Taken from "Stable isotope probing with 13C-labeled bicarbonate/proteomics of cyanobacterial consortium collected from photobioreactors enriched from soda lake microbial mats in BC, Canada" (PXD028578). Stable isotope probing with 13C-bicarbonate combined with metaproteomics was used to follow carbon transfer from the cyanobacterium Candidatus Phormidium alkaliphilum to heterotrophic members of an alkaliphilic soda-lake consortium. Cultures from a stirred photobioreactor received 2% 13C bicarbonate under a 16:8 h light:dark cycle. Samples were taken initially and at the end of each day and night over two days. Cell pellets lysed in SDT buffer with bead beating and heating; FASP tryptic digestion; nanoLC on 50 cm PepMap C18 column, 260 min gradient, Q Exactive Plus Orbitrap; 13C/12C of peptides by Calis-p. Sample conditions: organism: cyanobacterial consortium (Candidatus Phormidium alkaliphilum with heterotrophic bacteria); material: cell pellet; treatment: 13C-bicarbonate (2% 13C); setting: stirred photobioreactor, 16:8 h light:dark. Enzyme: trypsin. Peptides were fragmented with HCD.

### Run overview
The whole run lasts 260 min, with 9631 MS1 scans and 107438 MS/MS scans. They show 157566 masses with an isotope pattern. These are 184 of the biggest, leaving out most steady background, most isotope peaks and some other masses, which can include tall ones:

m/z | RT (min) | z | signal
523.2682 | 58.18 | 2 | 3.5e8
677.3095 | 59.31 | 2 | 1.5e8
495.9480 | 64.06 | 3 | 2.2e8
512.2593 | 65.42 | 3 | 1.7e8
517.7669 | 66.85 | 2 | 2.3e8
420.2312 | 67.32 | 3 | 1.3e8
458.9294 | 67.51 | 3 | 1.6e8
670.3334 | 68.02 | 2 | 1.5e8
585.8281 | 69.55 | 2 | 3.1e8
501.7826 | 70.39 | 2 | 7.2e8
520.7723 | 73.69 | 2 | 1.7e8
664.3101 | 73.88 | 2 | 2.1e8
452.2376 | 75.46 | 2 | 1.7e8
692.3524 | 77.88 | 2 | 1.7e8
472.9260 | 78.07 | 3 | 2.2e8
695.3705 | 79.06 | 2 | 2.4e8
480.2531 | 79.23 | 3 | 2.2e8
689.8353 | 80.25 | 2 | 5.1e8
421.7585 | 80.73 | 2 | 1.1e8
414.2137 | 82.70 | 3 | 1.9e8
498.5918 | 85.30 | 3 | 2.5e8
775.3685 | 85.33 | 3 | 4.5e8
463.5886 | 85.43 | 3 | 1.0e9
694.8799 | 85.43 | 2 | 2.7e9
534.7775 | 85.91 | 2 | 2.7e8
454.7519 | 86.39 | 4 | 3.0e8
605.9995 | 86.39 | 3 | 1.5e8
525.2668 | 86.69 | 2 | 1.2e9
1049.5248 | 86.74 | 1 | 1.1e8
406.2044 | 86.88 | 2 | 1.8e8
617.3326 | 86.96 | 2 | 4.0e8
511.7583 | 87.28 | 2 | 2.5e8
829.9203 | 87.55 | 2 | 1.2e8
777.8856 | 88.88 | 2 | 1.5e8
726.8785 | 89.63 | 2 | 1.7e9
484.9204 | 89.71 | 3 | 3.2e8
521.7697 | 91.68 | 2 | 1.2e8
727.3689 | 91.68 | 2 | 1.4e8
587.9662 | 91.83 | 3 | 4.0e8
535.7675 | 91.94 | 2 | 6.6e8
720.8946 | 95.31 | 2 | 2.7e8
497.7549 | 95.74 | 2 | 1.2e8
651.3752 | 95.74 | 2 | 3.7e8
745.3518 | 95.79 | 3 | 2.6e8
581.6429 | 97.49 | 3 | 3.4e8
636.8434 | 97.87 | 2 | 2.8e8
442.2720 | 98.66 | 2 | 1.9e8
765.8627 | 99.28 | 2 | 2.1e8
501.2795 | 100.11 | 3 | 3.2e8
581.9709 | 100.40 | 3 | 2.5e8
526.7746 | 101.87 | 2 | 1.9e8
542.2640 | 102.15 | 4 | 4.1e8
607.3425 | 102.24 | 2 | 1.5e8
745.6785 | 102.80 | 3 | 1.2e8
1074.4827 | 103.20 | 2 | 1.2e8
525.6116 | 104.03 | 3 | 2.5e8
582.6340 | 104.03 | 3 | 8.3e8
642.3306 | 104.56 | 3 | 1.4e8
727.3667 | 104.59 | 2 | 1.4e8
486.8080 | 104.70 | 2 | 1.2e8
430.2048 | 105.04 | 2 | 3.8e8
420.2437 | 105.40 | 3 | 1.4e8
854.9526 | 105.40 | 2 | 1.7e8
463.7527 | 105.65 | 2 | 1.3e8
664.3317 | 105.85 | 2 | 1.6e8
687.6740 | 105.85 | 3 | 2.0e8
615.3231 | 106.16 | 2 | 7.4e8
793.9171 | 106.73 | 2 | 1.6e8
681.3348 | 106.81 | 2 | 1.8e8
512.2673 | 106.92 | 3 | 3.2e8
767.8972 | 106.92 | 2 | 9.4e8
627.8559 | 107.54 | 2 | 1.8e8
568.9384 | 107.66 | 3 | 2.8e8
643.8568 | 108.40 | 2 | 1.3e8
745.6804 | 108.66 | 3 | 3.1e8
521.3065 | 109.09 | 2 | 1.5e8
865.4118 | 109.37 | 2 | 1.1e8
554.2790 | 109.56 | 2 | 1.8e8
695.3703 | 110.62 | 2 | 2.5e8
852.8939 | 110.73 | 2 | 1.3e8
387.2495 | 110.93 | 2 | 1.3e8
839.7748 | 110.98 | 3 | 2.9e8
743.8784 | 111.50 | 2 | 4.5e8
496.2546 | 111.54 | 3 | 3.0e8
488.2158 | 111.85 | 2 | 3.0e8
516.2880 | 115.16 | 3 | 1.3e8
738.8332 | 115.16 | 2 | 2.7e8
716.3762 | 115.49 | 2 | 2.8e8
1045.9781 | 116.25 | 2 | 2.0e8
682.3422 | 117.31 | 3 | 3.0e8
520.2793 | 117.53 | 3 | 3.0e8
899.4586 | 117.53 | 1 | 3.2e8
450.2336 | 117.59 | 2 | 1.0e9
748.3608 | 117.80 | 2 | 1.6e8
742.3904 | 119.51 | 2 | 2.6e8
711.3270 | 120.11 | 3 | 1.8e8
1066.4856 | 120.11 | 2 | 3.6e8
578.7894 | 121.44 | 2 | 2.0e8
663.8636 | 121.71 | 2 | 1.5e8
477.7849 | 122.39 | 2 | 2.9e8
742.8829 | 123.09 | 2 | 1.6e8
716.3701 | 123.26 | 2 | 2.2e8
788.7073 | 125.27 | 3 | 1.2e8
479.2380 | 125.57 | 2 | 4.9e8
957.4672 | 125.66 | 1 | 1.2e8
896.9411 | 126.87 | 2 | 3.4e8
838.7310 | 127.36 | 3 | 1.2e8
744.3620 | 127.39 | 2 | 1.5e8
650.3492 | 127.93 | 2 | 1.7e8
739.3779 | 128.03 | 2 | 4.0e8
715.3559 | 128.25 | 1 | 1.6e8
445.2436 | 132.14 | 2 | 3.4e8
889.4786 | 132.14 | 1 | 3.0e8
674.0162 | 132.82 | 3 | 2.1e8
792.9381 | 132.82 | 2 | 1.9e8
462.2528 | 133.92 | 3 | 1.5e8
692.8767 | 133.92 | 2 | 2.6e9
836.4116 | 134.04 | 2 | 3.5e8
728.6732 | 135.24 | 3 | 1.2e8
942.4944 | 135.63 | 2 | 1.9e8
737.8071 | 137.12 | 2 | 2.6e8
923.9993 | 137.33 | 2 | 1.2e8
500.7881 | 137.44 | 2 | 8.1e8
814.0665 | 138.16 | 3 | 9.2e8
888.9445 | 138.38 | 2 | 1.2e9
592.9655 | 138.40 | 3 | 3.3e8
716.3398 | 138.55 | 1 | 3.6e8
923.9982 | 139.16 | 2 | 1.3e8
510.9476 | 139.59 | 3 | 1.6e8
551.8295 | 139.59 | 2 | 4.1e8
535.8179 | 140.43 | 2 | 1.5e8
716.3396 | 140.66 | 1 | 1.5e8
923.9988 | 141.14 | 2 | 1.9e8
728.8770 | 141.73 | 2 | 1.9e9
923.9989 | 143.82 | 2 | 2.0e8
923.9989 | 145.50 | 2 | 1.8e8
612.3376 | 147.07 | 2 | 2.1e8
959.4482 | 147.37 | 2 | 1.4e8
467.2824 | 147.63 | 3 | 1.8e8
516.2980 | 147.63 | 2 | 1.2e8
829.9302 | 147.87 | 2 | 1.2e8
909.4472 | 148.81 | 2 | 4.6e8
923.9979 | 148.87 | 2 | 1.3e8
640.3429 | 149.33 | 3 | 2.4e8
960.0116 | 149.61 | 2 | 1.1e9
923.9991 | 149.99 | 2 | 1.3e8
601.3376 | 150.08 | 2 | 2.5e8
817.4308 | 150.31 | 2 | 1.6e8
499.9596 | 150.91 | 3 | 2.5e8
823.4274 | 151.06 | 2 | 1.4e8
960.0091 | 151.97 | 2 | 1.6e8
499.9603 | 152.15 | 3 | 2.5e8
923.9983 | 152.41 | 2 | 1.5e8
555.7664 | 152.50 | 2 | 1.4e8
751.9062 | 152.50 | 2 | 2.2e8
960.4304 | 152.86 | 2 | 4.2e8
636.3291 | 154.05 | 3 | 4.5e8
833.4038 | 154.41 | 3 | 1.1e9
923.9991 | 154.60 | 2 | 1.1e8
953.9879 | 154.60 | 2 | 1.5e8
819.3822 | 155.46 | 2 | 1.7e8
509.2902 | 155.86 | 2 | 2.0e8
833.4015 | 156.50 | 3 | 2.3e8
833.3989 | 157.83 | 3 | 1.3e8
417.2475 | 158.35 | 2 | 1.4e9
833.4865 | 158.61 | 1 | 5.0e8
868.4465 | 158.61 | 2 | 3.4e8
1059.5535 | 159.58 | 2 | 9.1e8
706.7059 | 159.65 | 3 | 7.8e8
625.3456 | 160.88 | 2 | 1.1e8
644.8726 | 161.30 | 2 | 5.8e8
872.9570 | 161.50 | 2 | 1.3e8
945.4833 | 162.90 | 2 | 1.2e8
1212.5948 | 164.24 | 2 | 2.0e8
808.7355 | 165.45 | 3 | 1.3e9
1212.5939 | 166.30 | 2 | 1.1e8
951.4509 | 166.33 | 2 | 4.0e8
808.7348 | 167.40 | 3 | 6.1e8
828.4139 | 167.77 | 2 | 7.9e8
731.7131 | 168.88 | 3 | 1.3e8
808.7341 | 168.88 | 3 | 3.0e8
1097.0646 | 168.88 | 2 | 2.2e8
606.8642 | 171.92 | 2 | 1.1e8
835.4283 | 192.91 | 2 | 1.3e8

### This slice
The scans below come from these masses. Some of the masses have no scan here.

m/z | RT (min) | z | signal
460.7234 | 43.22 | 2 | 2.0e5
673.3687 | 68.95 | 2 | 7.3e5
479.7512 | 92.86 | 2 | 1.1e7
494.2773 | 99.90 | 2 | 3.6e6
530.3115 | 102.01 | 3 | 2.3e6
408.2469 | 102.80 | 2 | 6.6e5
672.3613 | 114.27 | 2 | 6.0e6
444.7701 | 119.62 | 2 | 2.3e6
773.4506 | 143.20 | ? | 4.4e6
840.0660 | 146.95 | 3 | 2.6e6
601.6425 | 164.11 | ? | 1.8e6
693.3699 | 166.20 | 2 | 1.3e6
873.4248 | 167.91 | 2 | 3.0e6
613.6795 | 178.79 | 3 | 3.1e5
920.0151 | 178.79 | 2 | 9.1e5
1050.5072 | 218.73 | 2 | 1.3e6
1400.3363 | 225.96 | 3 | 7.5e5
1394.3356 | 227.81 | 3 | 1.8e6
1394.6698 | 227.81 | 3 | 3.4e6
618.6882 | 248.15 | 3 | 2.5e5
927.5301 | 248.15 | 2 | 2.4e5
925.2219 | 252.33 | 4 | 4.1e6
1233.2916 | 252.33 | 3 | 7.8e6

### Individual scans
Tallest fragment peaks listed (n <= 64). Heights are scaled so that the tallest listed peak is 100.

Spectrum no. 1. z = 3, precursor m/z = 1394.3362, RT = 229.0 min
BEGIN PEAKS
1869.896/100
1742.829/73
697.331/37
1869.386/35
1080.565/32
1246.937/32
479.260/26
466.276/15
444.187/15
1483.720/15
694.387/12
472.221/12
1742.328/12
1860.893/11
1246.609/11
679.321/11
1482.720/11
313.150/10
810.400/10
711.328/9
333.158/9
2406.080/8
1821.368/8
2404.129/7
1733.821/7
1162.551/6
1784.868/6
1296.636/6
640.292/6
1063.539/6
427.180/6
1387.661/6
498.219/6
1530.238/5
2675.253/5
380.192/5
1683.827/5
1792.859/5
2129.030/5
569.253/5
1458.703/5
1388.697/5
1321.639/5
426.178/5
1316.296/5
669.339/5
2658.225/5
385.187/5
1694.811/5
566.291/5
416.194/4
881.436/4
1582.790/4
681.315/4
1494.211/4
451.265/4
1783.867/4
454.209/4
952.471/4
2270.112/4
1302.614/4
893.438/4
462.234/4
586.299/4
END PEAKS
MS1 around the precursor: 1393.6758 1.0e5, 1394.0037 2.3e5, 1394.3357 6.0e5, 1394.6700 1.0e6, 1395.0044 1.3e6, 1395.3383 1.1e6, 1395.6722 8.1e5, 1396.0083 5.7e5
Peak labels: none
Suggested sequence: no reliable match

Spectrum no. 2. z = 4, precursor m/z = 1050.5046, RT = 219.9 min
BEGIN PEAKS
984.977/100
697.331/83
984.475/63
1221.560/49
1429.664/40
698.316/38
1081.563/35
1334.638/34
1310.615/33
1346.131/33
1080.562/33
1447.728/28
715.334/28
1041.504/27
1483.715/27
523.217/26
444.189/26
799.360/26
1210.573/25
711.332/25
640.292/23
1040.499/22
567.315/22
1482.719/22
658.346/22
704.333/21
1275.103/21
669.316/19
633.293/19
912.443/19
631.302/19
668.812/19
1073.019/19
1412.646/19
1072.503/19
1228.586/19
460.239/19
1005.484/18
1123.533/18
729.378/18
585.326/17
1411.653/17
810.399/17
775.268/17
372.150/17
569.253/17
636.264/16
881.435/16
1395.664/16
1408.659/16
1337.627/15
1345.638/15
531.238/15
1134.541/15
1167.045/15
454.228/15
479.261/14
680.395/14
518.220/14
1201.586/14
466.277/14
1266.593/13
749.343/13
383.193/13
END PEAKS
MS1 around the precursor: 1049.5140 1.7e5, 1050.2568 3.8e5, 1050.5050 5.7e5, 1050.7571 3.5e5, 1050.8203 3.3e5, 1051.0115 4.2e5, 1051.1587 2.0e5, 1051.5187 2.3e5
Peak labels: none
Suggested sequence: unassigned

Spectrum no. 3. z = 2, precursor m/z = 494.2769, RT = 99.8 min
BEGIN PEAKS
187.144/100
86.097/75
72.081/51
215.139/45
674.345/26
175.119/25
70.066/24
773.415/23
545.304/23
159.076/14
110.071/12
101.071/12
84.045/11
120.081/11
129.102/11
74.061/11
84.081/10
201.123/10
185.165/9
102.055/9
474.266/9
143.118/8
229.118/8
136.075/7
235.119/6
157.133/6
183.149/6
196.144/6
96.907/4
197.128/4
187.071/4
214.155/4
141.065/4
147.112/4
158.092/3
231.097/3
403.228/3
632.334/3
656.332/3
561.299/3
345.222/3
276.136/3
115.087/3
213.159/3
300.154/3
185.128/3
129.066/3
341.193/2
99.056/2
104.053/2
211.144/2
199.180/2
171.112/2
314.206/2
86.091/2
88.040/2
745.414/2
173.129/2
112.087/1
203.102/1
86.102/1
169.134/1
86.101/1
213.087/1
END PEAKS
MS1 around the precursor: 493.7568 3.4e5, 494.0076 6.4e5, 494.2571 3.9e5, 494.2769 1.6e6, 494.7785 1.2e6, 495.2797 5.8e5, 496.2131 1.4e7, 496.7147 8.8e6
Peak labels:
187.144 → a2
86.097 → imm(L/I)
72.081 → imm(V)
215.139 → b2
674.345 → y6
175.119 → y1
773.415 → y7
545.304 → y5
84.045 → imm(E-H2O)
74.061 → a1
201.123 → int(VE-CO)
185.165 → int(LV-CO)
102.055 → imm(E)
474.266 → y4
229.118 → int(VE)
157.133 → int(AL-CO)
197.128 → b2-H2O
158.092 → y1-NH3
403.228 → y3
656.332 → y6-H2O
213.159 → int(LV)
300.154 → int(VEA)
185.128 → int(AL)
314.206 → b3
88.040 → imm(D)
112.087 → imm(R-NH3)
Suggested sequence: TLVEAALDR
Assignment confidence: confident

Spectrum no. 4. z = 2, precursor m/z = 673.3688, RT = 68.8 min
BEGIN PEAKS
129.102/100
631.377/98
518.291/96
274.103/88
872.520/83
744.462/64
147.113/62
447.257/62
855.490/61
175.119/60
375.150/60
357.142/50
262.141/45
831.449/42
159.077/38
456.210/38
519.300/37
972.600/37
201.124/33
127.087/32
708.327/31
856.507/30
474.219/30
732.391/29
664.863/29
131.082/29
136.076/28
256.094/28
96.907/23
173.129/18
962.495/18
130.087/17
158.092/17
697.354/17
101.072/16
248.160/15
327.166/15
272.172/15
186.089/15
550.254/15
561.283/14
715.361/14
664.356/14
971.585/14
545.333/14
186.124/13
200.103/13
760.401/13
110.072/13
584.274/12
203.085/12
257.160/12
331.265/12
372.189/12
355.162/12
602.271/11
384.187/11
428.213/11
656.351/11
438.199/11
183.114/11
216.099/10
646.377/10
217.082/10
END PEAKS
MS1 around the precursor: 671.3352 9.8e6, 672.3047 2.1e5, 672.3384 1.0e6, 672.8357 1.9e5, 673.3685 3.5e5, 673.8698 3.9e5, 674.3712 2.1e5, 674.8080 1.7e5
Peak labels: none
Suggested sequence: unknown

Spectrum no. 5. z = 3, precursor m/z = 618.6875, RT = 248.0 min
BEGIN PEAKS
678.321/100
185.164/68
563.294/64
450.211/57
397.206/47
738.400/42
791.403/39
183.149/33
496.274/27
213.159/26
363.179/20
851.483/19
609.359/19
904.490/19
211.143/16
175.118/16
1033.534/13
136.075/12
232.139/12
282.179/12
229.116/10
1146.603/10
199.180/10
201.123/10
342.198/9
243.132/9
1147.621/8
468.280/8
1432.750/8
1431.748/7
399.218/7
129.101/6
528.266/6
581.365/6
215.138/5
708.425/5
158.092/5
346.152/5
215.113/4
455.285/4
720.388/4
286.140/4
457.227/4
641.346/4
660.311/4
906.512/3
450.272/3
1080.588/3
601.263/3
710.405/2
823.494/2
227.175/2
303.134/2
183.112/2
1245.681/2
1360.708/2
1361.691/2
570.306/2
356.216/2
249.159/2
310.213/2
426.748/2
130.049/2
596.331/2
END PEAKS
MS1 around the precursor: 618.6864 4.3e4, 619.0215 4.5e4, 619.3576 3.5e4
Peak labels:
678.321 → y6
185.164 → a2
563.294 → y5
450.211 → y4
397.206 → int(PIAD)
791.403 → y7
183.149 → int(PI-CO)
496.274 → int(PIADV)
213.159 → b2
363.179 → y3
609.359 → b6
904.490 → y8
211.143 → int(PI)
175.118 → y1
1033.534 → y9
232.139 → y2
282.179 → int(PIA)
229.116 → int(ID)
199.180 → int(LI-CO)
201.123 → int(LS)
342.198 → int(VLE)
243.132 → int(LE)
1432.750 → y13 isotope
1431.748 → y13
581.365 → a6
215.138 → int(LE-CO)
708.425 → b7
158.092 → y1-NH3
346.152 → y3-NH3
215.113 → y2-NH3
455.285 → int(VLEL)
286.140 → int(ADV)
457.227 → int(DVLE)
660.311 → y6-H2O
227.175 → int(LI)
183.112 → int(LS-H2O)
1245.681 → y11
1360.708 → y12
356.216 → int(LEL)
310.213 → b3
Suggested sequence: IVPIADVLELIDLSMGR
Assignment confidence: confident

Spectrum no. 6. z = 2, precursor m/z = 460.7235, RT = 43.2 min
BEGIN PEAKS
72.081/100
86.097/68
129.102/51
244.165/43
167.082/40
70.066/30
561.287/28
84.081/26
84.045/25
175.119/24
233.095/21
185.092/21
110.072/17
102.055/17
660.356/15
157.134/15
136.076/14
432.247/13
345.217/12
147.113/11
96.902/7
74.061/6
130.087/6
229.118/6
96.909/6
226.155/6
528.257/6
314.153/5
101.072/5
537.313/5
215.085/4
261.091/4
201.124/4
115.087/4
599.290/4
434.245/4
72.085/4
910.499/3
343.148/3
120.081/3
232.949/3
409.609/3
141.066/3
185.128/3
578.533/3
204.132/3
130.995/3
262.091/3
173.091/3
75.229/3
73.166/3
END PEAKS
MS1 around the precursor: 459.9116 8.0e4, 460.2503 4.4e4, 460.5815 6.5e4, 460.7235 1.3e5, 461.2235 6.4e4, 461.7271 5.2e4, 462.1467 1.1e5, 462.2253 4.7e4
Peak labels:
72.081 → imm(V)
129.102 → y1-H2O
244.165 → y2
70.066 → imm(P)
561.287 → y5
84.081 → imm(K-NH3)
84.045 → imm(E-H2O)
233.095 → a2
102.055 → a1
660.356 → y6
432.247 → y4
345.217 → y3
147.113 → y1
74.061 → imm(T)
130.087 → y1-NH3
229.118 → int(VE)
226.155 → y2-H2O
261.091 → b2
201.124 → int(VE-CO)
Suggested sequence: EMVESTPK
Assignment confidence: confident

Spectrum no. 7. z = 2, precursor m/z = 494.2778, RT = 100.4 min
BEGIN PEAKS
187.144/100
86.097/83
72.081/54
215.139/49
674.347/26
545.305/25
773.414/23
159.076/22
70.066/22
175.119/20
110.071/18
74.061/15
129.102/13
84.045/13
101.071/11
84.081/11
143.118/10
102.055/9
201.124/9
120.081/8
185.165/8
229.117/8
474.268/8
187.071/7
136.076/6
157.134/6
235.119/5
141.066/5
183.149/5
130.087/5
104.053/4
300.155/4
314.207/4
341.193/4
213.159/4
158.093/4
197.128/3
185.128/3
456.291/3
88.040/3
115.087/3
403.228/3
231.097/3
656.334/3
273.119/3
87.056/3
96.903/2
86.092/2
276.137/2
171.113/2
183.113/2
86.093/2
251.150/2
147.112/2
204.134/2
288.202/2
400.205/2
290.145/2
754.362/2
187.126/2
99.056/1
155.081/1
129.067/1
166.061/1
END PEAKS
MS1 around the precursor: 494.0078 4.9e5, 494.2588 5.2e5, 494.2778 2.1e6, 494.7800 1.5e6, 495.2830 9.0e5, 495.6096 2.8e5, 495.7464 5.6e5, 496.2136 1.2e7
The same precursor as scan 3. Shared peaks include scan 3's b2, b3, y1, y3, y4, y5, y6 and y7.
Peak labels:
187.144 → a2
86.097 → imm(L/I)
72.081 → imm(V)
215.139 → b2
674.347 → y6
545.305 → y5
773.414 → y7
175.119 → y1
74.061 → a1
84.045 → imm(E-H2O)
102.055 → imm(E)
201.124 → int(VE-CO)
185.165 → int(LV-CO)
229.117 → int(VE)
474.268 → y4
157.134 → int(AL-CO)
300.155 → int(VEA)
314.207 → b3
213.159 → int(LV)
158.093 → y1-NH3
197.128 → b2-H2O
185.128 → int(AL)
88.040 → imm(D)
403.228 → y3
656.334 → y6-H2O
273.119 → y2-NH3
290.145 → y2
Suggested sequence: TLVEAALDR
Assignment confidence: confident

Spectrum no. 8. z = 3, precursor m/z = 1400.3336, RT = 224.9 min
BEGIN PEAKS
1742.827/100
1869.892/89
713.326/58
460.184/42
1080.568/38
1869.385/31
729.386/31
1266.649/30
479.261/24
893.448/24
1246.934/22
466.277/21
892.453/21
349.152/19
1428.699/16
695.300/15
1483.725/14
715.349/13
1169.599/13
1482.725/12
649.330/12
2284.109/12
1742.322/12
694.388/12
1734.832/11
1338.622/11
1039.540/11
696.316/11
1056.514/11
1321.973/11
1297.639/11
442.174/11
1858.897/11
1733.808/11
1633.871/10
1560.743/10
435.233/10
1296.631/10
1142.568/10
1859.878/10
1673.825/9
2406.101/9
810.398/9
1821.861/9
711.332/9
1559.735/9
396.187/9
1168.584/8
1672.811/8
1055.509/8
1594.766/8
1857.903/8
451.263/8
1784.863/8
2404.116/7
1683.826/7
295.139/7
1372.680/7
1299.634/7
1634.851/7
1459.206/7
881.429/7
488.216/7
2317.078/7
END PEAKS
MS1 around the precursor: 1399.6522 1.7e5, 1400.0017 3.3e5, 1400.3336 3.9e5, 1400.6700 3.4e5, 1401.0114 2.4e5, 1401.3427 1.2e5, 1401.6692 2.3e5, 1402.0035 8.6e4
Peak labels:
1742.827 → y33(2+) isotope
713.326 → b7
460.184 → b4
1080.568 → y9
479.261 → int(PQPGV)
893.448 → y7-NH3
466.277 → y3
892.453 → y15(2+)
1483.725 → y12 isotope
1482.725 → y12
649.330 → b7-CH4SO
1742.322 → y33(2+)
694.388 → y5
1297.639 → y11 isotope
442.174 → b4-H2O
1733.808 → y33-NH3(2+)
1296.631 → y11
1859.878 → y36-H2O(2+)
396.187 → b4-CH4SO
1055.509 → y18-H2O(2+)
881.429 → b9
Suggested sequence: M[+15.9949]SPQPGVPAEEAAAAVAAESSTGTWTTVWTDGLTDLDRYK isolated at M+3
Assignment confidence: possible

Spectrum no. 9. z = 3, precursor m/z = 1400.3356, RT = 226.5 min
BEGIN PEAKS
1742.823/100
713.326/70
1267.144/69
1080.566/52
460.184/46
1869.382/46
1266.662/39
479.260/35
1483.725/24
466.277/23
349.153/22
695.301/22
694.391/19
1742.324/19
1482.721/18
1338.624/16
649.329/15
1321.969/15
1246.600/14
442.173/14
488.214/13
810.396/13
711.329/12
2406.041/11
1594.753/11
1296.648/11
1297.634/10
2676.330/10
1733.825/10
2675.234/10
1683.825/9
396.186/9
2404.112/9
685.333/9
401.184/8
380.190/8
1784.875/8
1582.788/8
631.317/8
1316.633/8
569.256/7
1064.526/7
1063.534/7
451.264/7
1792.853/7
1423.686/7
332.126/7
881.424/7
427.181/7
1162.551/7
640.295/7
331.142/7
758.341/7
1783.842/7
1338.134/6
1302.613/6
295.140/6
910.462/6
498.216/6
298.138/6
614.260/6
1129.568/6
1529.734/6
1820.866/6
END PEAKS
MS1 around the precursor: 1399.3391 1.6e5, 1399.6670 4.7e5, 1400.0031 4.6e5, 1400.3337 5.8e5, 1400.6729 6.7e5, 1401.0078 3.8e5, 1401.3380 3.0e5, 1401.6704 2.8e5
Peak labels:
1742.823 → y33(2+) isotope
713.326 → b7
1080.566 → y9
460.184 → b4
479.260 → int(PQPGV)
1483.725 → y12 isotope
466.277 → y3
694.391 → y5
1742.324 → y33(2+)
1482.721 → y12
649.329 → b7-CH4SO
442.173 → b4-H2O
810.396 → b8
1296.648 → y11
1733.825 → y33-NH3(2+)
396.186 → b4-CH4SO
685.333 → a7
380.190 → int(PQPG)
569.256 → int(PAEEAA)
1064.526 → y18(2+)
1063.534 → y9-NH3
332.126 → b3
881.424 → b9
427.181 → int(PAEE)
910.462 → y7
498.216 → int(PAEEA)
298.138 → int(PAE)
614.260 → b6
Suggested sequence: M[+15.9949]SPQPGVPAEEAAAAVAAESSTGTWTTVWTDGLTDLDRYK isolated at M+3
Assignment confidence: probable

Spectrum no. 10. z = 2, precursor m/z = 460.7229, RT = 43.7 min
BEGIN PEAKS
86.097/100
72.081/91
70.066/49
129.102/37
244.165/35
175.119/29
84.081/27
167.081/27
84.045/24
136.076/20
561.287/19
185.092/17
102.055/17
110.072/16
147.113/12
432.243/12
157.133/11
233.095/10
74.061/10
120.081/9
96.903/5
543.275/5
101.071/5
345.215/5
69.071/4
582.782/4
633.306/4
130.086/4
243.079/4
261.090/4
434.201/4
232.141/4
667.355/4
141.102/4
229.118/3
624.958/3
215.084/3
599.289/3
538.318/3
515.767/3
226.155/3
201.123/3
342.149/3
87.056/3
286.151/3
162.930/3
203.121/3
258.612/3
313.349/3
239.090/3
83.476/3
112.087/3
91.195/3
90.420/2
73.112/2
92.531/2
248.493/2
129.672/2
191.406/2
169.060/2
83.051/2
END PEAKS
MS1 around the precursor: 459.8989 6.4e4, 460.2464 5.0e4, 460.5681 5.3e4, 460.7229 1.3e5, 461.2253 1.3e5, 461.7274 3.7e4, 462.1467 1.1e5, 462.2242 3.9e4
The same precursor as scan 6. Shared peaks include that scan's b2, y1, y2, y3, y4 and y5.
Peak labels:
72.081 → imm(V)
70.066 → imm(P)
129.102 → y1-H2O
244.165 → y2
84.081 → imm(K-NH3)
84.045 → imm(E-H2O)
561.287 → y5
102.055 → a1
147.113 → y1
432.243 → y4
233.095 → a2
74.061 → imm(T)
543.275 → y5-H2O
345.215 → y3
130.086 → y1-NH3
243.079 → b2-H2O
261.090 → b2
226.155 → y2-H2O
342.149 → b3-H2O
Suggested sequence: EMVESTPK
Assignment confidence: confident

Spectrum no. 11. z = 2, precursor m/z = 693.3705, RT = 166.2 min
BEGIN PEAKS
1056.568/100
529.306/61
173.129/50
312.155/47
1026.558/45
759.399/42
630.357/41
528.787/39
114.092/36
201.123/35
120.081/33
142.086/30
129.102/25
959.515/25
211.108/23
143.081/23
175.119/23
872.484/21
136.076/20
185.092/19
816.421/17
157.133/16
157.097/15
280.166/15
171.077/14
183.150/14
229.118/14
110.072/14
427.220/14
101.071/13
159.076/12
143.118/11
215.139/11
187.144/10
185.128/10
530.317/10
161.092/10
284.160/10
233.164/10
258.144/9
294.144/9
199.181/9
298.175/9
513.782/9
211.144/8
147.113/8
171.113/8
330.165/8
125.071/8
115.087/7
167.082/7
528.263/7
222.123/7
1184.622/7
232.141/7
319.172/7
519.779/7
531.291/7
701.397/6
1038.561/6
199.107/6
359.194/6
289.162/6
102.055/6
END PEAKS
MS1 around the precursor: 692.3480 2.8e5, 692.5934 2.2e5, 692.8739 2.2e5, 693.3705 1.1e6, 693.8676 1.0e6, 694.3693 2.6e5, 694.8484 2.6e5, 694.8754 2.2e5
Peak labels:
1056.568 → y10
529.306 → y5
312.155 → b3-H2O
759.399 → y7
630.357 → y6
528.787 → y10(2+)
114.092 → a1
201.123 → a2
142.086 → b1
959.515 → y9
211.108 → b2-H2O
175.119 → y1
872.484 → y8
185.092 → int(PS)
157.097 → int(PS-CO)
280.166 → int(PSL-H2O)
183.150 → int(PL-CO)
229.118 → b2
427.220 → b4
258.144 → int(LSG)
298.175 → int(PSL)
211.144 → int(PL)
171.113 → int(TP-CO)
330.165 → b3
167.082 → int(PS-H2O)
528.263 → int(PSLET)
232.141 → y2
319.172 → y3
519.779 → y10-H2O(2+)
1038.561 → y10-H2O
199.107 → int(TP)
102.055 → imm(E)
Suggested sequence: [+42.0106]-VSTPSLETPLSGR
Assignment confidence: confident

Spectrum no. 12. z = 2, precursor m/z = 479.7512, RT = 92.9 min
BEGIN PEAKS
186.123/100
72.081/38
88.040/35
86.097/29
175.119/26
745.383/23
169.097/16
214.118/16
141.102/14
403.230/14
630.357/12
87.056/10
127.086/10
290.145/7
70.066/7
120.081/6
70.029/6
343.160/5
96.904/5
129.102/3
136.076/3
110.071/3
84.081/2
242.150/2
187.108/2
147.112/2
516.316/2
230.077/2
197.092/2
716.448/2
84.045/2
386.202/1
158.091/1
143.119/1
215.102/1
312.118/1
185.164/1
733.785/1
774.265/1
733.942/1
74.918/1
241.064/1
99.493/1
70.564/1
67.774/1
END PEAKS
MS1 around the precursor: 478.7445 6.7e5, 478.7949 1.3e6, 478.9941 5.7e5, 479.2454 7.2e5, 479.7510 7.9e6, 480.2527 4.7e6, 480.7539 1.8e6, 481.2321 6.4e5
Peak labels:
186.123 → a2
72.081 → imm(V)
88.040 → imm(D)
86.097 → imm(L/I)
175.119 → y1
745.383 → y6
214.118 → b2
403.230 → y3
630.357 → y5
87.056 → a1
290.145 → y2
343.160 → int(DNL)
187.108 → int(VD-CO)
516.316 → y4
230.077 → int(DN)
197.092 → b2-NH3
386.202 → y3-NH3
158.091 → y1-NH3
215.102 → int(VD)
312.118 → b3-NH3
Suggested sequence: NVDNLLDR
Assignment confidence: confident

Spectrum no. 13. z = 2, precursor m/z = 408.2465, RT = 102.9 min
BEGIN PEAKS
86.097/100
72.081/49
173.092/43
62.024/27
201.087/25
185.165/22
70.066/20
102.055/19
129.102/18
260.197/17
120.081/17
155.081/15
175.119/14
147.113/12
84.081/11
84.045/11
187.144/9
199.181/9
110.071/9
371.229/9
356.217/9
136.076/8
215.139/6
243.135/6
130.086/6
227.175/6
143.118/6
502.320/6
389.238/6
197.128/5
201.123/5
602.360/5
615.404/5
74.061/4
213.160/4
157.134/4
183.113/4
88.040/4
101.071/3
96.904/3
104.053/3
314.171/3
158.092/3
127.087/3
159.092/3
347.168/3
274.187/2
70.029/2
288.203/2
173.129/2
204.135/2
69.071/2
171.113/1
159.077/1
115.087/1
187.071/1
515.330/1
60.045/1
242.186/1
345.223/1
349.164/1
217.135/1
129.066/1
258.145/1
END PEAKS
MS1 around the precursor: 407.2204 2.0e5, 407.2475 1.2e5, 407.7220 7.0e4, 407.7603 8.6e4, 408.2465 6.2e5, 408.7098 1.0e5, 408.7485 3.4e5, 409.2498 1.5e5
Peak labels:
86.097 → imm(L/I)
173.092 → a2
201.087 → b2
102.055 → imm(E)
129.102 → y1-H2O
260.197 → y2
147.113 → y1
84.081 → imm(K-NH3)
84.045 → imm(E-H2O)
371.229 → y3-H2O
356.217 → int(ELL)
130.086 → y1-NH3
502.320 → y4
389.238 → y3
615.404 → y5
314.171 → b3
242.186 → y2-H2O
Suggested sequence: AELLELK
Assignment confidence: likely

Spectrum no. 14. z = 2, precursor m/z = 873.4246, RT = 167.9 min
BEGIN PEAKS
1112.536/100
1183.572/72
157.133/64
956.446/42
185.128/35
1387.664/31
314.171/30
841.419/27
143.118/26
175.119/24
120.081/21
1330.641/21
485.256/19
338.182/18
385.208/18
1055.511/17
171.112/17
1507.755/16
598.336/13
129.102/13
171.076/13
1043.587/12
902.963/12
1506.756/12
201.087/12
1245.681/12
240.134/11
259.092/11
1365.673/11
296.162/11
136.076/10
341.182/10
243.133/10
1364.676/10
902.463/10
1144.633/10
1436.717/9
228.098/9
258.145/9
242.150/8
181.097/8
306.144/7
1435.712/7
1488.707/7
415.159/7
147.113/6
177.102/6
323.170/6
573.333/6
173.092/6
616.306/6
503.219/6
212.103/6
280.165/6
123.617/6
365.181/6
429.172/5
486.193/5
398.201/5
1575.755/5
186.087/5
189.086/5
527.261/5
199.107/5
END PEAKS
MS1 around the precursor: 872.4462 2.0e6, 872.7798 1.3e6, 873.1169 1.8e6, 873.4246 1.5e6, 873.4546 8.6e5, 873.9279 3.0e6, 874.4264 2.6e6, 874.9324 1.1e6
Peak labels:
1112.536 → y9
1183.572 → y10
956.446 → y7
1387.664 → y12
841.419 → y6
143.118 → a2
175.119 → y1
120.081 → imm(F)
1330.641 → y11
338.182 → y2
1055.511 → y8
171.112 → b2
598.336 → y4
171.076 → int(ST-H2O)
240.134 → b3-H2O
136.076 → imm(Y)
341.182 → b4-H2O
243.133 → int(EL)
258.145 → b3
306.144 → int(TGF)
1488.707 → y13
616.306 → b7-H2O
398.201 → b5-H2O
1575.755 → y14
189.086 → int(ST)
Suggested sequence: GLSTGFAGVDNELFYR
Assignment confidence: confident

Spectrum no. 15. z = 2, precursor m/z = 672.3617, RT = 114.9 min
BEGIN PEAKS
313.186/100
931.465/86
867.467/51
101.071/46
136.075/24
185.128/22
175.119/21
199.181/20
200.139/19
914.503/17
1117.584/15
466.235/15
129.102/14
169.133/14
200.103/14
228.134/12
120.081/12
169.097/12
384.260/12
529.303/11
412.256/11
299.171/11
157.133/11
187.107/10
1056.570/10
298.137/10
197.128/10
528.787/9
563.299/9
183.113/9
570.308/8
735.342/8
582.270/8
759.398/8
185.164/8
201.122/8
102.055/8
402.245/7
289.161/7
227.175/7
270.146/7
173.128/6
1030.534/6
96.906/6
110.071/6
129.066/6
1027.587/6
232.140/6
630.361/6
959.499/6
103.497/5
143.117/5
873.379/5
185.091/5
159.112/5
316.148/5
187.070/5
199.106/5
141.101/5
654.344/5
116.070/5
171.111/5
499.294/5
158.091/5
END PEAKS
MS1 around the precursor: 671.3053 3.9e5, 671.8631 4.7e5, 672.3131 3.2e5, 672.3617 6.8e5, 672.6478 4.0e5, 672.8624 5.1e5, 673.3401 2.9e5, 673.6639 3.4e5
Compared with scan 11, the neutral mass is about 42.02 Da lighter. The peaks in common include that scan's y1, y2, y5, y6, y7, y10 and y10(2+).
Peak labels:
175.119 → y1
169.097 → b2-H2O
529.303 → y5
187.107 → b2
1056.570 → y10
528.787 → y10(2+)
570.308 → y11-H2O(2+)
759.398 → y7
102.055 → imm(E)
270.146 → b3-H2O
232.140 → y2
630.361 → y6
159.112 → a2
158.091 → y1-NH3
Suggested sequence: VSTPSLETPLSGR
Assignment confidence: probable

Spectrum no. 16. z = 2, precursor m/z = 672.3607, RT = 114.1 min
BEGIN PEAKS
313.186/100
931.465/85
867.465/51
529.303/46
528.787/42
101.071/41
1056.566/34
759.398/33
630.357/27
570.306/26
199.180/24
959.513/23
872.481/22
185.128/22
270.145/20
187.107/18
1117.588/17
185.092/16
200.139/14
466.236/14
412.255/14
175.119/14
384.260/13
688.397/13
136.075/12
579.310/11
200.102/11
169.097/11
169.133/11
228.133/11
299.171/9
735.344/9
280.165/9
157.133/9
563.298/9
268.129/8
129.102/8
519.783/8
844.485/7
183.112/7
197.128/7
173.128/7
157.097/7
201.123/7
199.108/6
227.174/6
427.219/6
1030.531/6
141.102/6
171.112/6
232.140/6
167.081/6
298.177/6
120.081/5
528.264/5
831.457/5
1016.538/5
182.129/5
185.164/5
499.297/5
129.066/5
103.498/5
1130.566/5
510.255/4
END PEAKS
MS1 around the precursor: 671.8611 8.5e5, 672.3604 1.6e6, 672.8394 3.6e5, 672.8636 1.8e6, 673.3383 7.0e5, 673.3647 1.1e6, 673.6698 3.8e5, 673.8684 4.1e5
Same precursor as scan 15. Recurring here: scan 15's b2, y1, y2, y5, y6, y7, y10 and y10(2+).
Peak labels:
529.303 → y5
528.787 → y10(2+)
1056.566 → y10
759.398 → y7
630.357 → y6
570.306 → y11-H2O(2+)
959.513 → y9
872.481 → y8
270.145 → b3-H2O
187.107 → b2
175.119 → y1
579.310 → y11(2+)
169.097 → b2-H2O
280.165 → int(PSL-H2O)
519.783 → y10-H2O(2+)
427.219 → int(PSLE)
232.140 → y2
298.177 → int(PSL)
528.264 → int(PSLET)
Suggested sequence: VSTPSLETPLSGR
Assignment confidence: confident

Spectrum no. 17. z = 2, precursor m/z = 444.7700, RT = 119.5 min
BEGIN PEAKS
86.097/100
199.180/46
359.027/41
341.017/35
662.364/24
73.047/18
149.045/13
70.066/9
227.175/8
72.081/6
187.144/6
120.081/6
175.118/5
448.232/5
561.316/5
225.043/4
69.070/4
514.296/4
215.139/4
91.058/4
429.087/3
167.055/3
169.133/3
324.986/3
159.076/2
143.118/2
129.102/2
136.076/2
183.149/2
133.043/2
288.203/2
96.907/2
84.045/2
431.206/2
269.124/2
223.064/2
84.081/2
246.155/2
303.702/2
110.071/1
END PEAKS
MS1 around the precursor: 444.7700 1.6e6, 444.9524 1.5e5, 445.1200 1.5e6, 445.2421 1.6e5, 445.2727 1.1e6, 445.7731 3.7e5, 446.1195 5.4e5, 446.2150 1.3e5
Peak labels:
86.097 → imm(L/I)
199.180 → a2
662.364 → y5
227.175 → b2
187.144 → int(IT-CO)
175.118 → y1
448.232 → y3
561.316 → y4
215.139 → int(IT)
133.043 → imm(C(cam))
288.203 → y2
431.206 → y3-NH3
Suggested sequence: IITLC[+57.0215]LR
Assignment confidence: confident

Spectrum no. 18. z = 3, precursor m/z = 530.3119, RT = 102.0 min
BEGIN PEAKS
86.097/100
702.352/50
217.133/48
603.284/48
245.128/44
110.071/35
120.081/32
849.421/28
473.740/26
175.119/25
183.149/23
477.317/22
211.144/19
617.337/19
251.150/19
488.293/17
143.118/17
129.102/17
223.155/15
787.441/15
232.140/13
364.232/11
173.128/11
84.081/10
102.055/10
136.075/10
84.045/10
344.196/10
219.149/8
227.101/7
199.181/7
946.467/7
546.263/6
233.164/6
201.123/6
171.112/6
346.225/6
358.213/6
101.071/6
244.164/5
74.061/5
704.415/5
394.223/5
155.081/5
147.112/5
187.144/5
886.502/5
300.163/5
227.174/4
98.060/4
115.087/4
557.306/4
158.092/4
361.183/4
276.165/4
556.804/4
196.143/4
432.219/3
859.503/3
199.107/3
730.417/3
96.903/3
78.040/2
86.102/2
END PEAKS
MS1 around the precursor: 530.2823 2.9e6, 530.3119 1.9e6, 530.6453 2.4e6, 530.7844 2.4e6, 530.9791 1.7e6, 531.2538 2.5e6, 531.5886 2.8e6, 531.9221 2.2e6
Peak labels:
86.097 → imm(L/I)
110.071 → imm(H)
175.119 → y1
477.317 → b4
617.337 → y5
251.150 → b2
488.293 → y4
223.155 → a2
787.441 → y7
364.232 → b3
84.081 → imm(K-NH3)
102.055 → imm(E)
84.045 → imm(E-H2O)
346.225 → b3-H2O
101.071 → imm(Q)
394.223 → y7(2+)
886.502 → y8
300.163 → y5-H2O(2+)
557.306 → y10(2+) isotope
158.092 → y1-NH3
556.804 → y10(2+)
859.503 → b8
730.417 → y6
Suggested sequence: HLILPEVGLEGQKR
Assignment confidence: confident
Likely also present: IPFVGNAEGR/2 at m/z 530.28, with b2 211.144, y2 232.140, b3 358.213, y3 361.183, y4 432.219, y5 546.263, y6 603.284, y7 702.352, y8 849.421, y9 946.467

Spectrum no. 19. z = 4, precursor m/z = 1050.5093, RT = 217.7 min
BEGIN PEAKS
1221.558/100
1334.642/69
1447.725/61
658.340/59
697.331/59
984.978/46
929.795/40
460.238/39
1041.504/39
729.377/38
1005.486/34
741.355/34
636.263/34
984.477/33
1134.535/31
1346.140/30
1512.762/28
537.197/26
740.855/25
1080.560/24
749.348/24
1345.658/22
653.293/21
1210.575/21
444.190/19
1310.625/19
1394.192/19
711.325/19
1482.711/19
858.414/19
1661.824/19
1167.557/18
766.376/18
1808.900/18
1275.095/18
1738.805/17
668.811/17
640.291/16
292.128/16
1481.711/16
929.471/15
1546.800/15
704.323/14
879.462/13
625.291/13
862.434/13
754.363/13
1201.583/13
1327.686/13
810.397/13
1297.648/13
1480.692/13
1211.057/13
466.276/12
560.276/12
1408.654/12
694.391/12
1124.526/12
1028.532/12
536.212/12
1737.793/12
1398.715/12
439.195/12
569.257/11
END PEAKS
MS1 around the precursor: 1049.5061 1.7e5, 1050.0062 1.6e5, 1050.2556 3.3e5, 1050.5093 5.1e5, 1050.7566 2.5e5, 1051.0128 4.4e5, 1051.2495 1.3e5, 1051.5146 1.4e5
Peak labels: none
Suggested sequence: unidentified

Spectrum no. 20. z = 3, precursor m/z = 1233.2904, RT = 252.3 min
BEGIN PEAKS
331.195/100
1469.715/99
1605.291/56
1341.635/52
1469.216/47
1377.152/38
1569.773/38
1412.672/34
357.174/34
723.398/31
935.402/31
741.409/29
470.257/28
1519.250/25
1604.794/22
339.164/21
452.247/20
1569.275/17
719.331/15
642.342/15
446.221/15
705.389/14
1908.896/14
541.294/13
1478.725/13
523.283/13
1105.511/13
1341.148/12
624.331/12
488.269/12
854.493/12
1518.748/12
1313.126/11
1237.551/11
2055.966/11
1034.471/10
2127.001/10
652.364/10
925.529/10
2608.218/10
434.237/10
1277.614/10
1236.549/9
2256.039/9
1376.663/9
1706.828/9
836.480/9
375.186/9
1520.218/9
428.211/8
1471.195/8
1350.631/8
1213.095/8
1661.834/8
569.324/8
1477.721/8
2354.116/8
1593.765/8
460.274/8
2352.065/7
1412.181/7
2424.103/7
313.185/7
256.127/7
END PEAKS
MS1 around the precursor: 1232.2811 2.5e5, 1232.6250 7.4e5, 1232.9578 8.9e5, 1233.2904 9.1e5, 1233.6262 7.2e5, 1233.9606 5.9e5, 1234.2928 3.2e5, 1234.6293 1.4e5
Peak labels:
331.195 → y3
1469.715 → y28(2+) isotope
1605.291 → y31(2+) isotope
1341.635 → y25(2+)
1469.216 → y28(2+)
1377.152 → y26(2+)
1569.773 → y30(2+) isotope
1412.672 → y27(2+)
357.174 → b4-H2O
935.402 → y8
741.409 → b8-H2O
470.257 → b5-H2O
1519.250 → y29(2+) isotope
1604.794 → y31(2+)
1569.275 → y30(2+)
719.331 → y6
642.342 → b7-H2O
446.221 → y4
541.294 → b6-H2O
1478.725 → y13 isotope
1105.511 → y10
488.269 → b5
854.493 → b9-H2O
1518.748 → y29(2+)
1313.126 → y24(2+)
1237.551 → y11 isotope
1034.471 → y9
925.529 → b10-H2O
2608.218 → y24-NH3
1277.614 → y23(2+)
1236.549 → y11
375.186 → b4
428.211 → y4-H2O
1213.095 → y22(2+)
1477.721 → y13
2354.116 → y21
460.274 → a5
313.185 → y3-H2O
256.127 → b3-H2O
Suggested sequence: ATTTIATVLAAGAEAVQ[+0.9840]AFSDIDKLMAVSESWDPSK isolated at M+2
Assignment confidence: probable

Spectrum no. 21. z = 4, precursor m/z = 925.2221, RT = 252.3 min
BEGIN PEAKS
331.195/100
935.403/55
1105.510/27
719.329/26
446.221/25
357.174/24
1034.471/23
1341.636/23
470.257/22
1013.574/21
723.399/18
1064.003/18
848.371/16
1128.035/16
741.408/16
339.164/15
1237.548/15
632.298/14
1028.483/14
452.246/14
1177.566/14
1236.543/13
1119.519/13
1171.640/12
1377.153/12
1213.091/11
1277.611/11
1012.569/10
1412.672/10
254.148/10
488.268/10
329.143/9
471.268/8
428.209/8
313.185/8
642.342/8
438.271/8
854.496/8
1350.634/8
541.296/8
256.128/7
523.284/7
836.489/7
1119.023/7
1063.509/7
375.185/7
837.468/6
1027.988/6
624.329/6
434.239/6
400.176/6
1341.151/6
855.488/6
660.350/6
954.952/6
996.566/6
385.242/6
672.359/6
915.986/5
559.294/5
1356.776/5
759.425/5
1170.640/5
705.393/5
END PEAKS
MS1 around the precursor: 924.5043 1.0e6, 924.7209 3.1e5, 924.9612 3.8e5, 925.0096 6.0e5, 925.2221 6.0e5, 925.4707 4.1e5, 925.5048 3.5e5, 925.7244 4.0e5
Peak labels:
331.195 → y3
935.403 → y8
1105.510 → y10
719.329 → y6
446.221 → y4
357.174 → b4-H2O
1034.471 → y9
1341.636 → y25(2+)
470.257 → b5-H2O
1064.003 → y19(2+) isotope
848.371 → y7
1128.035 → y20(2+)
741.408 → b8-H2O
1237.548 → y11 isotope
632.298 → y5
1028.483 → y18(2+) isotope
1177.566 → y21(2+)
1236.543 → y11
1119.519 → y20-NH3(2+)
1377.153 → y26(2+)
1213.091 → y22(2+)
1277.611 → y23(2+)
1412.672 → y27(2+)
488.268 → b5
329.143 → int(AGAE)
428.209 → y4-H2O
313.185 → y3-H2O
642.342 → b7-H2O
854.496 → b9-H2O
541.296 → b6-H2O
256.128 → b3-H2O
1119.023 → y20-H2O(2+)
1063.509 → y19(2+)
375.185 → b4
1027.988 → y18(2+)
660.350 → b7
996.566 → b11-H2O
385.242 → int(IATV)
559.294 → b6
759.425 → b8
Suggested sequence: ATTTIATVLAAGAEAVQ[+0.9840]AFSDIDKLMAVSESWDPSK isolated at M+2
Assignment confidence: possible
Competing matches: ATTTIATVLAAGAEAVQAFSDIDKLMAVSESWDPSK isolated at M+3 (unlikely)

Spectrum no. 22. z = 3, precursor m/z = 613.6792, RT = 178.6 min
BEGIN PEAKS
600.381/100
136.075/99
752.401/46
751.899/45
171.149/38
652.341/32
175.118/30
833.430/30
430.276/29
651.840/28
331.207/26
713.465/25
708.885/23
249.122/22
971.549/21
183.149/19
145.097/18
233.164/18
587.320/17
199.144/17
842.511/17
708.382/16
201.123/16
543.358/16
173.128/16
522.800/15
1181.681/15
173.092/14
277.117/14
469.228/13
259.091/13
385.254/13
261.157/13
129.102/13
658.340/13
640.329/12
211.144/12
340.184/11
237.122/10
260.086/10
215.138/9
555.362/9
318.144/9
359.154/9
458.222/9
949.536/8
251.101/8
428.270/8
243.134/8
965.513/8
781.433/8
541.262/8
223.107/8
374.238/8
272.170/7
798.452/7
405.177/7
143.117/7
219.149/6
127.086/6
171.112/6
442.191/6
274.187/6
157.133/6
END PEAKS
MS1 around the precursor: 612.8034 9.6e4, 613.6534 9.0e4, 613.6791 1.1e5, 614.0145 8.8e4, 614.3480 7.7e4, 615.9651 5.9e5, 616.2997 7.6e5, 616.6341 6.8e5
Peak labels:
600.381 → y6
171.149 → a2
175.118 → y1
430.276 → y4
331.207 → y3
713.465 → y7
971.549 → y9
199.144 → b2
842.511 → y8
543.358 → y5
1181.681 → y11
469.228 → int(PIEE)
658.340 → b7
640.329 → b7-H2O
340.184 → int(PIE)
260.086 → int(SGD)
359.154 → int(VSGD)
458.222 → b5
274.187 → y2
Suggested sequence: VVSGDVTPIEEIGLVGVR
Assignment confidence: confident

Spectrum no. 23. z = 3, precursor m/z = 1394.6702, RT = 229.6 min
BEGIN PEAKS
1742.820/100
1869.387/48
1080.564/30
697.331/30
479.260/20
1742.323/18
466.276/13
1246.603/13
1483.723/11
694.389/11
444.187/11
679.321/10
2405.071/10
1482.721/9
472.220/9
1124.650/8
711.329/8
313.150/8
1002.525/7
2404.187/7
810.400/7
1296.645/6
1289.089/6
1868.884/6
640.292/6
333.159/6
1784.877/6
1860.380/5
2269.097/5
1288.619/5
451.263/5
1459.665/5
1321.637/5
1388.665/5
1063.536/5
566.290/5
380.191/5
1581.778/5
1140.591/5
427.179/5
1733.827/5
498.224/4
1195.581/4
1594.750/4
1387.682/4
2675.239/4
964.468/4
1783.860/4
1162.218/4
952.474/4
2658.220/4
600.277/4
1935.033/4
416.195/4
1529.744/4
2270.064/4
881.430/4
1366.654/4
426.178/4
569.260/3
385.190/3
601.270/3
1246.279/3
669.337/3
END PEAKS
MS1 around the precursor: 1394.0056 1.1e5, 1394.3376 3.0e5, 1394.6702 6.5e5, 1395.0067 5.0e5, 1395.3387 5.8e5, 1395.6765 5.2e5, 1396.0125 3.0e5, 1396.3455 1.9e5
Peak labels:
1742.820 → y33(2+) isotope
1869.387 → y36(2+) isotope
1080.564 → y9
697.331 → b7
479.260 → int(PQPGV)
1742.323 → y33(2+)
466.276 → y3
1483.723 → y12 isotope
694.389 → y5
444.187 → b4
679.321 → b7-H2O
1482.721 → y12
313.150 → int(SPQ)
1296.645 → y11
1868.884 → y36(2+)
1784.877 → y15 isotope
1860.380 → y36-NH3(2+)
1063.536 → y9-NH3
380.191 → int(PQPG)
1581.778 → y13
427.179 → int(PAEE)
1733.827 → y33-NH3(2+)
1195.581 → y10
1783.860 → y15
416.195 → a4
426.178 → b4-H2O
669.337 → a7
Suggested sequence: MSPQPGVPAEEAAAAVAAESSTGTWTTVWTDGLTDLDRYK isolated at M+2
Assignment confidence: probable

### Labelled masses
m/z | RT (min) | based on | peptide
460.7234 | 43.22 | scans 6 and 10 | EMVESTPK
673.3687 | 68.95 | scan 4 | unlabelled
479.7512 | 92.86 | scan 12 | NVDNLLDR
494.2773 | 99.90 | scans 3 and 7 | TLVEAALDR
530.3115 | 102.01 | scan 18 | HLILPEVGLEGQKR
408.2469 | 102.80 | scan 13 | AELLELK (uncertain)
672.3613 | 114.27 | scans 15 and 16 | VSTPSLETPLSGR
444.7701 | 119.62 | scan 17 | IITLC[+57.0215]LR
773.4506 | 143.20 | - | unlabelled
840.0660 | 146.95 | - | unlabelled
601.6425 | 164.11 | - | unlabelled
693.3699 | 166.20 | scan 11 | [+42.0106]-VSTPSLETPLSGR
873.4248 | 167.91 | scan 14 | GLSTGFAGVDNELFYR
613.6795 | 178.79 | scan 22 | VVSGDVTPIEEIGLVGVR
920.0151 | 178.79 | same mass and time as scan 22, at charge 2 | VVSGDVTPIEEIGLVGVR
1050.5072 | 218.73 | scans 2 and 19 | unlabelled
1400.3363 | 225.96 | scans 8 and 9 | M[+15.9949]SPQPGVPAEEAAAAVAAESSTGTWTTVWTDGLTDLDRYK isolated at M+3
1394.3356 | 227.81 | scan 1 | unlabelled
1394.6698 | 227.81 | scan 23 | MSPQPGVPAEEAAAAVAAESSTGTWTTVWTDGLTDLDRYK isolated at M+2
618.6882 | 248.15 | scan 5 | IVPIADVLELIDLSMGR
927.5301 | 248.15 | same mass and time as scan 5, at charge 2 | IVPIADVLELIDLSMGR
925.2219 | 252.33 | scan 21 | ATTTIATVLAAGAEAVQ[+0.9840]AFSDIDKLMAVSESWDPSK isolated at M+2 (uncertain)
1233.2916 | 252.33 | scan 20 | ATTTIATVLAAGAEAVQ[+0.9840]AFSDIDKLMAVSESWDPSK isolated at M+2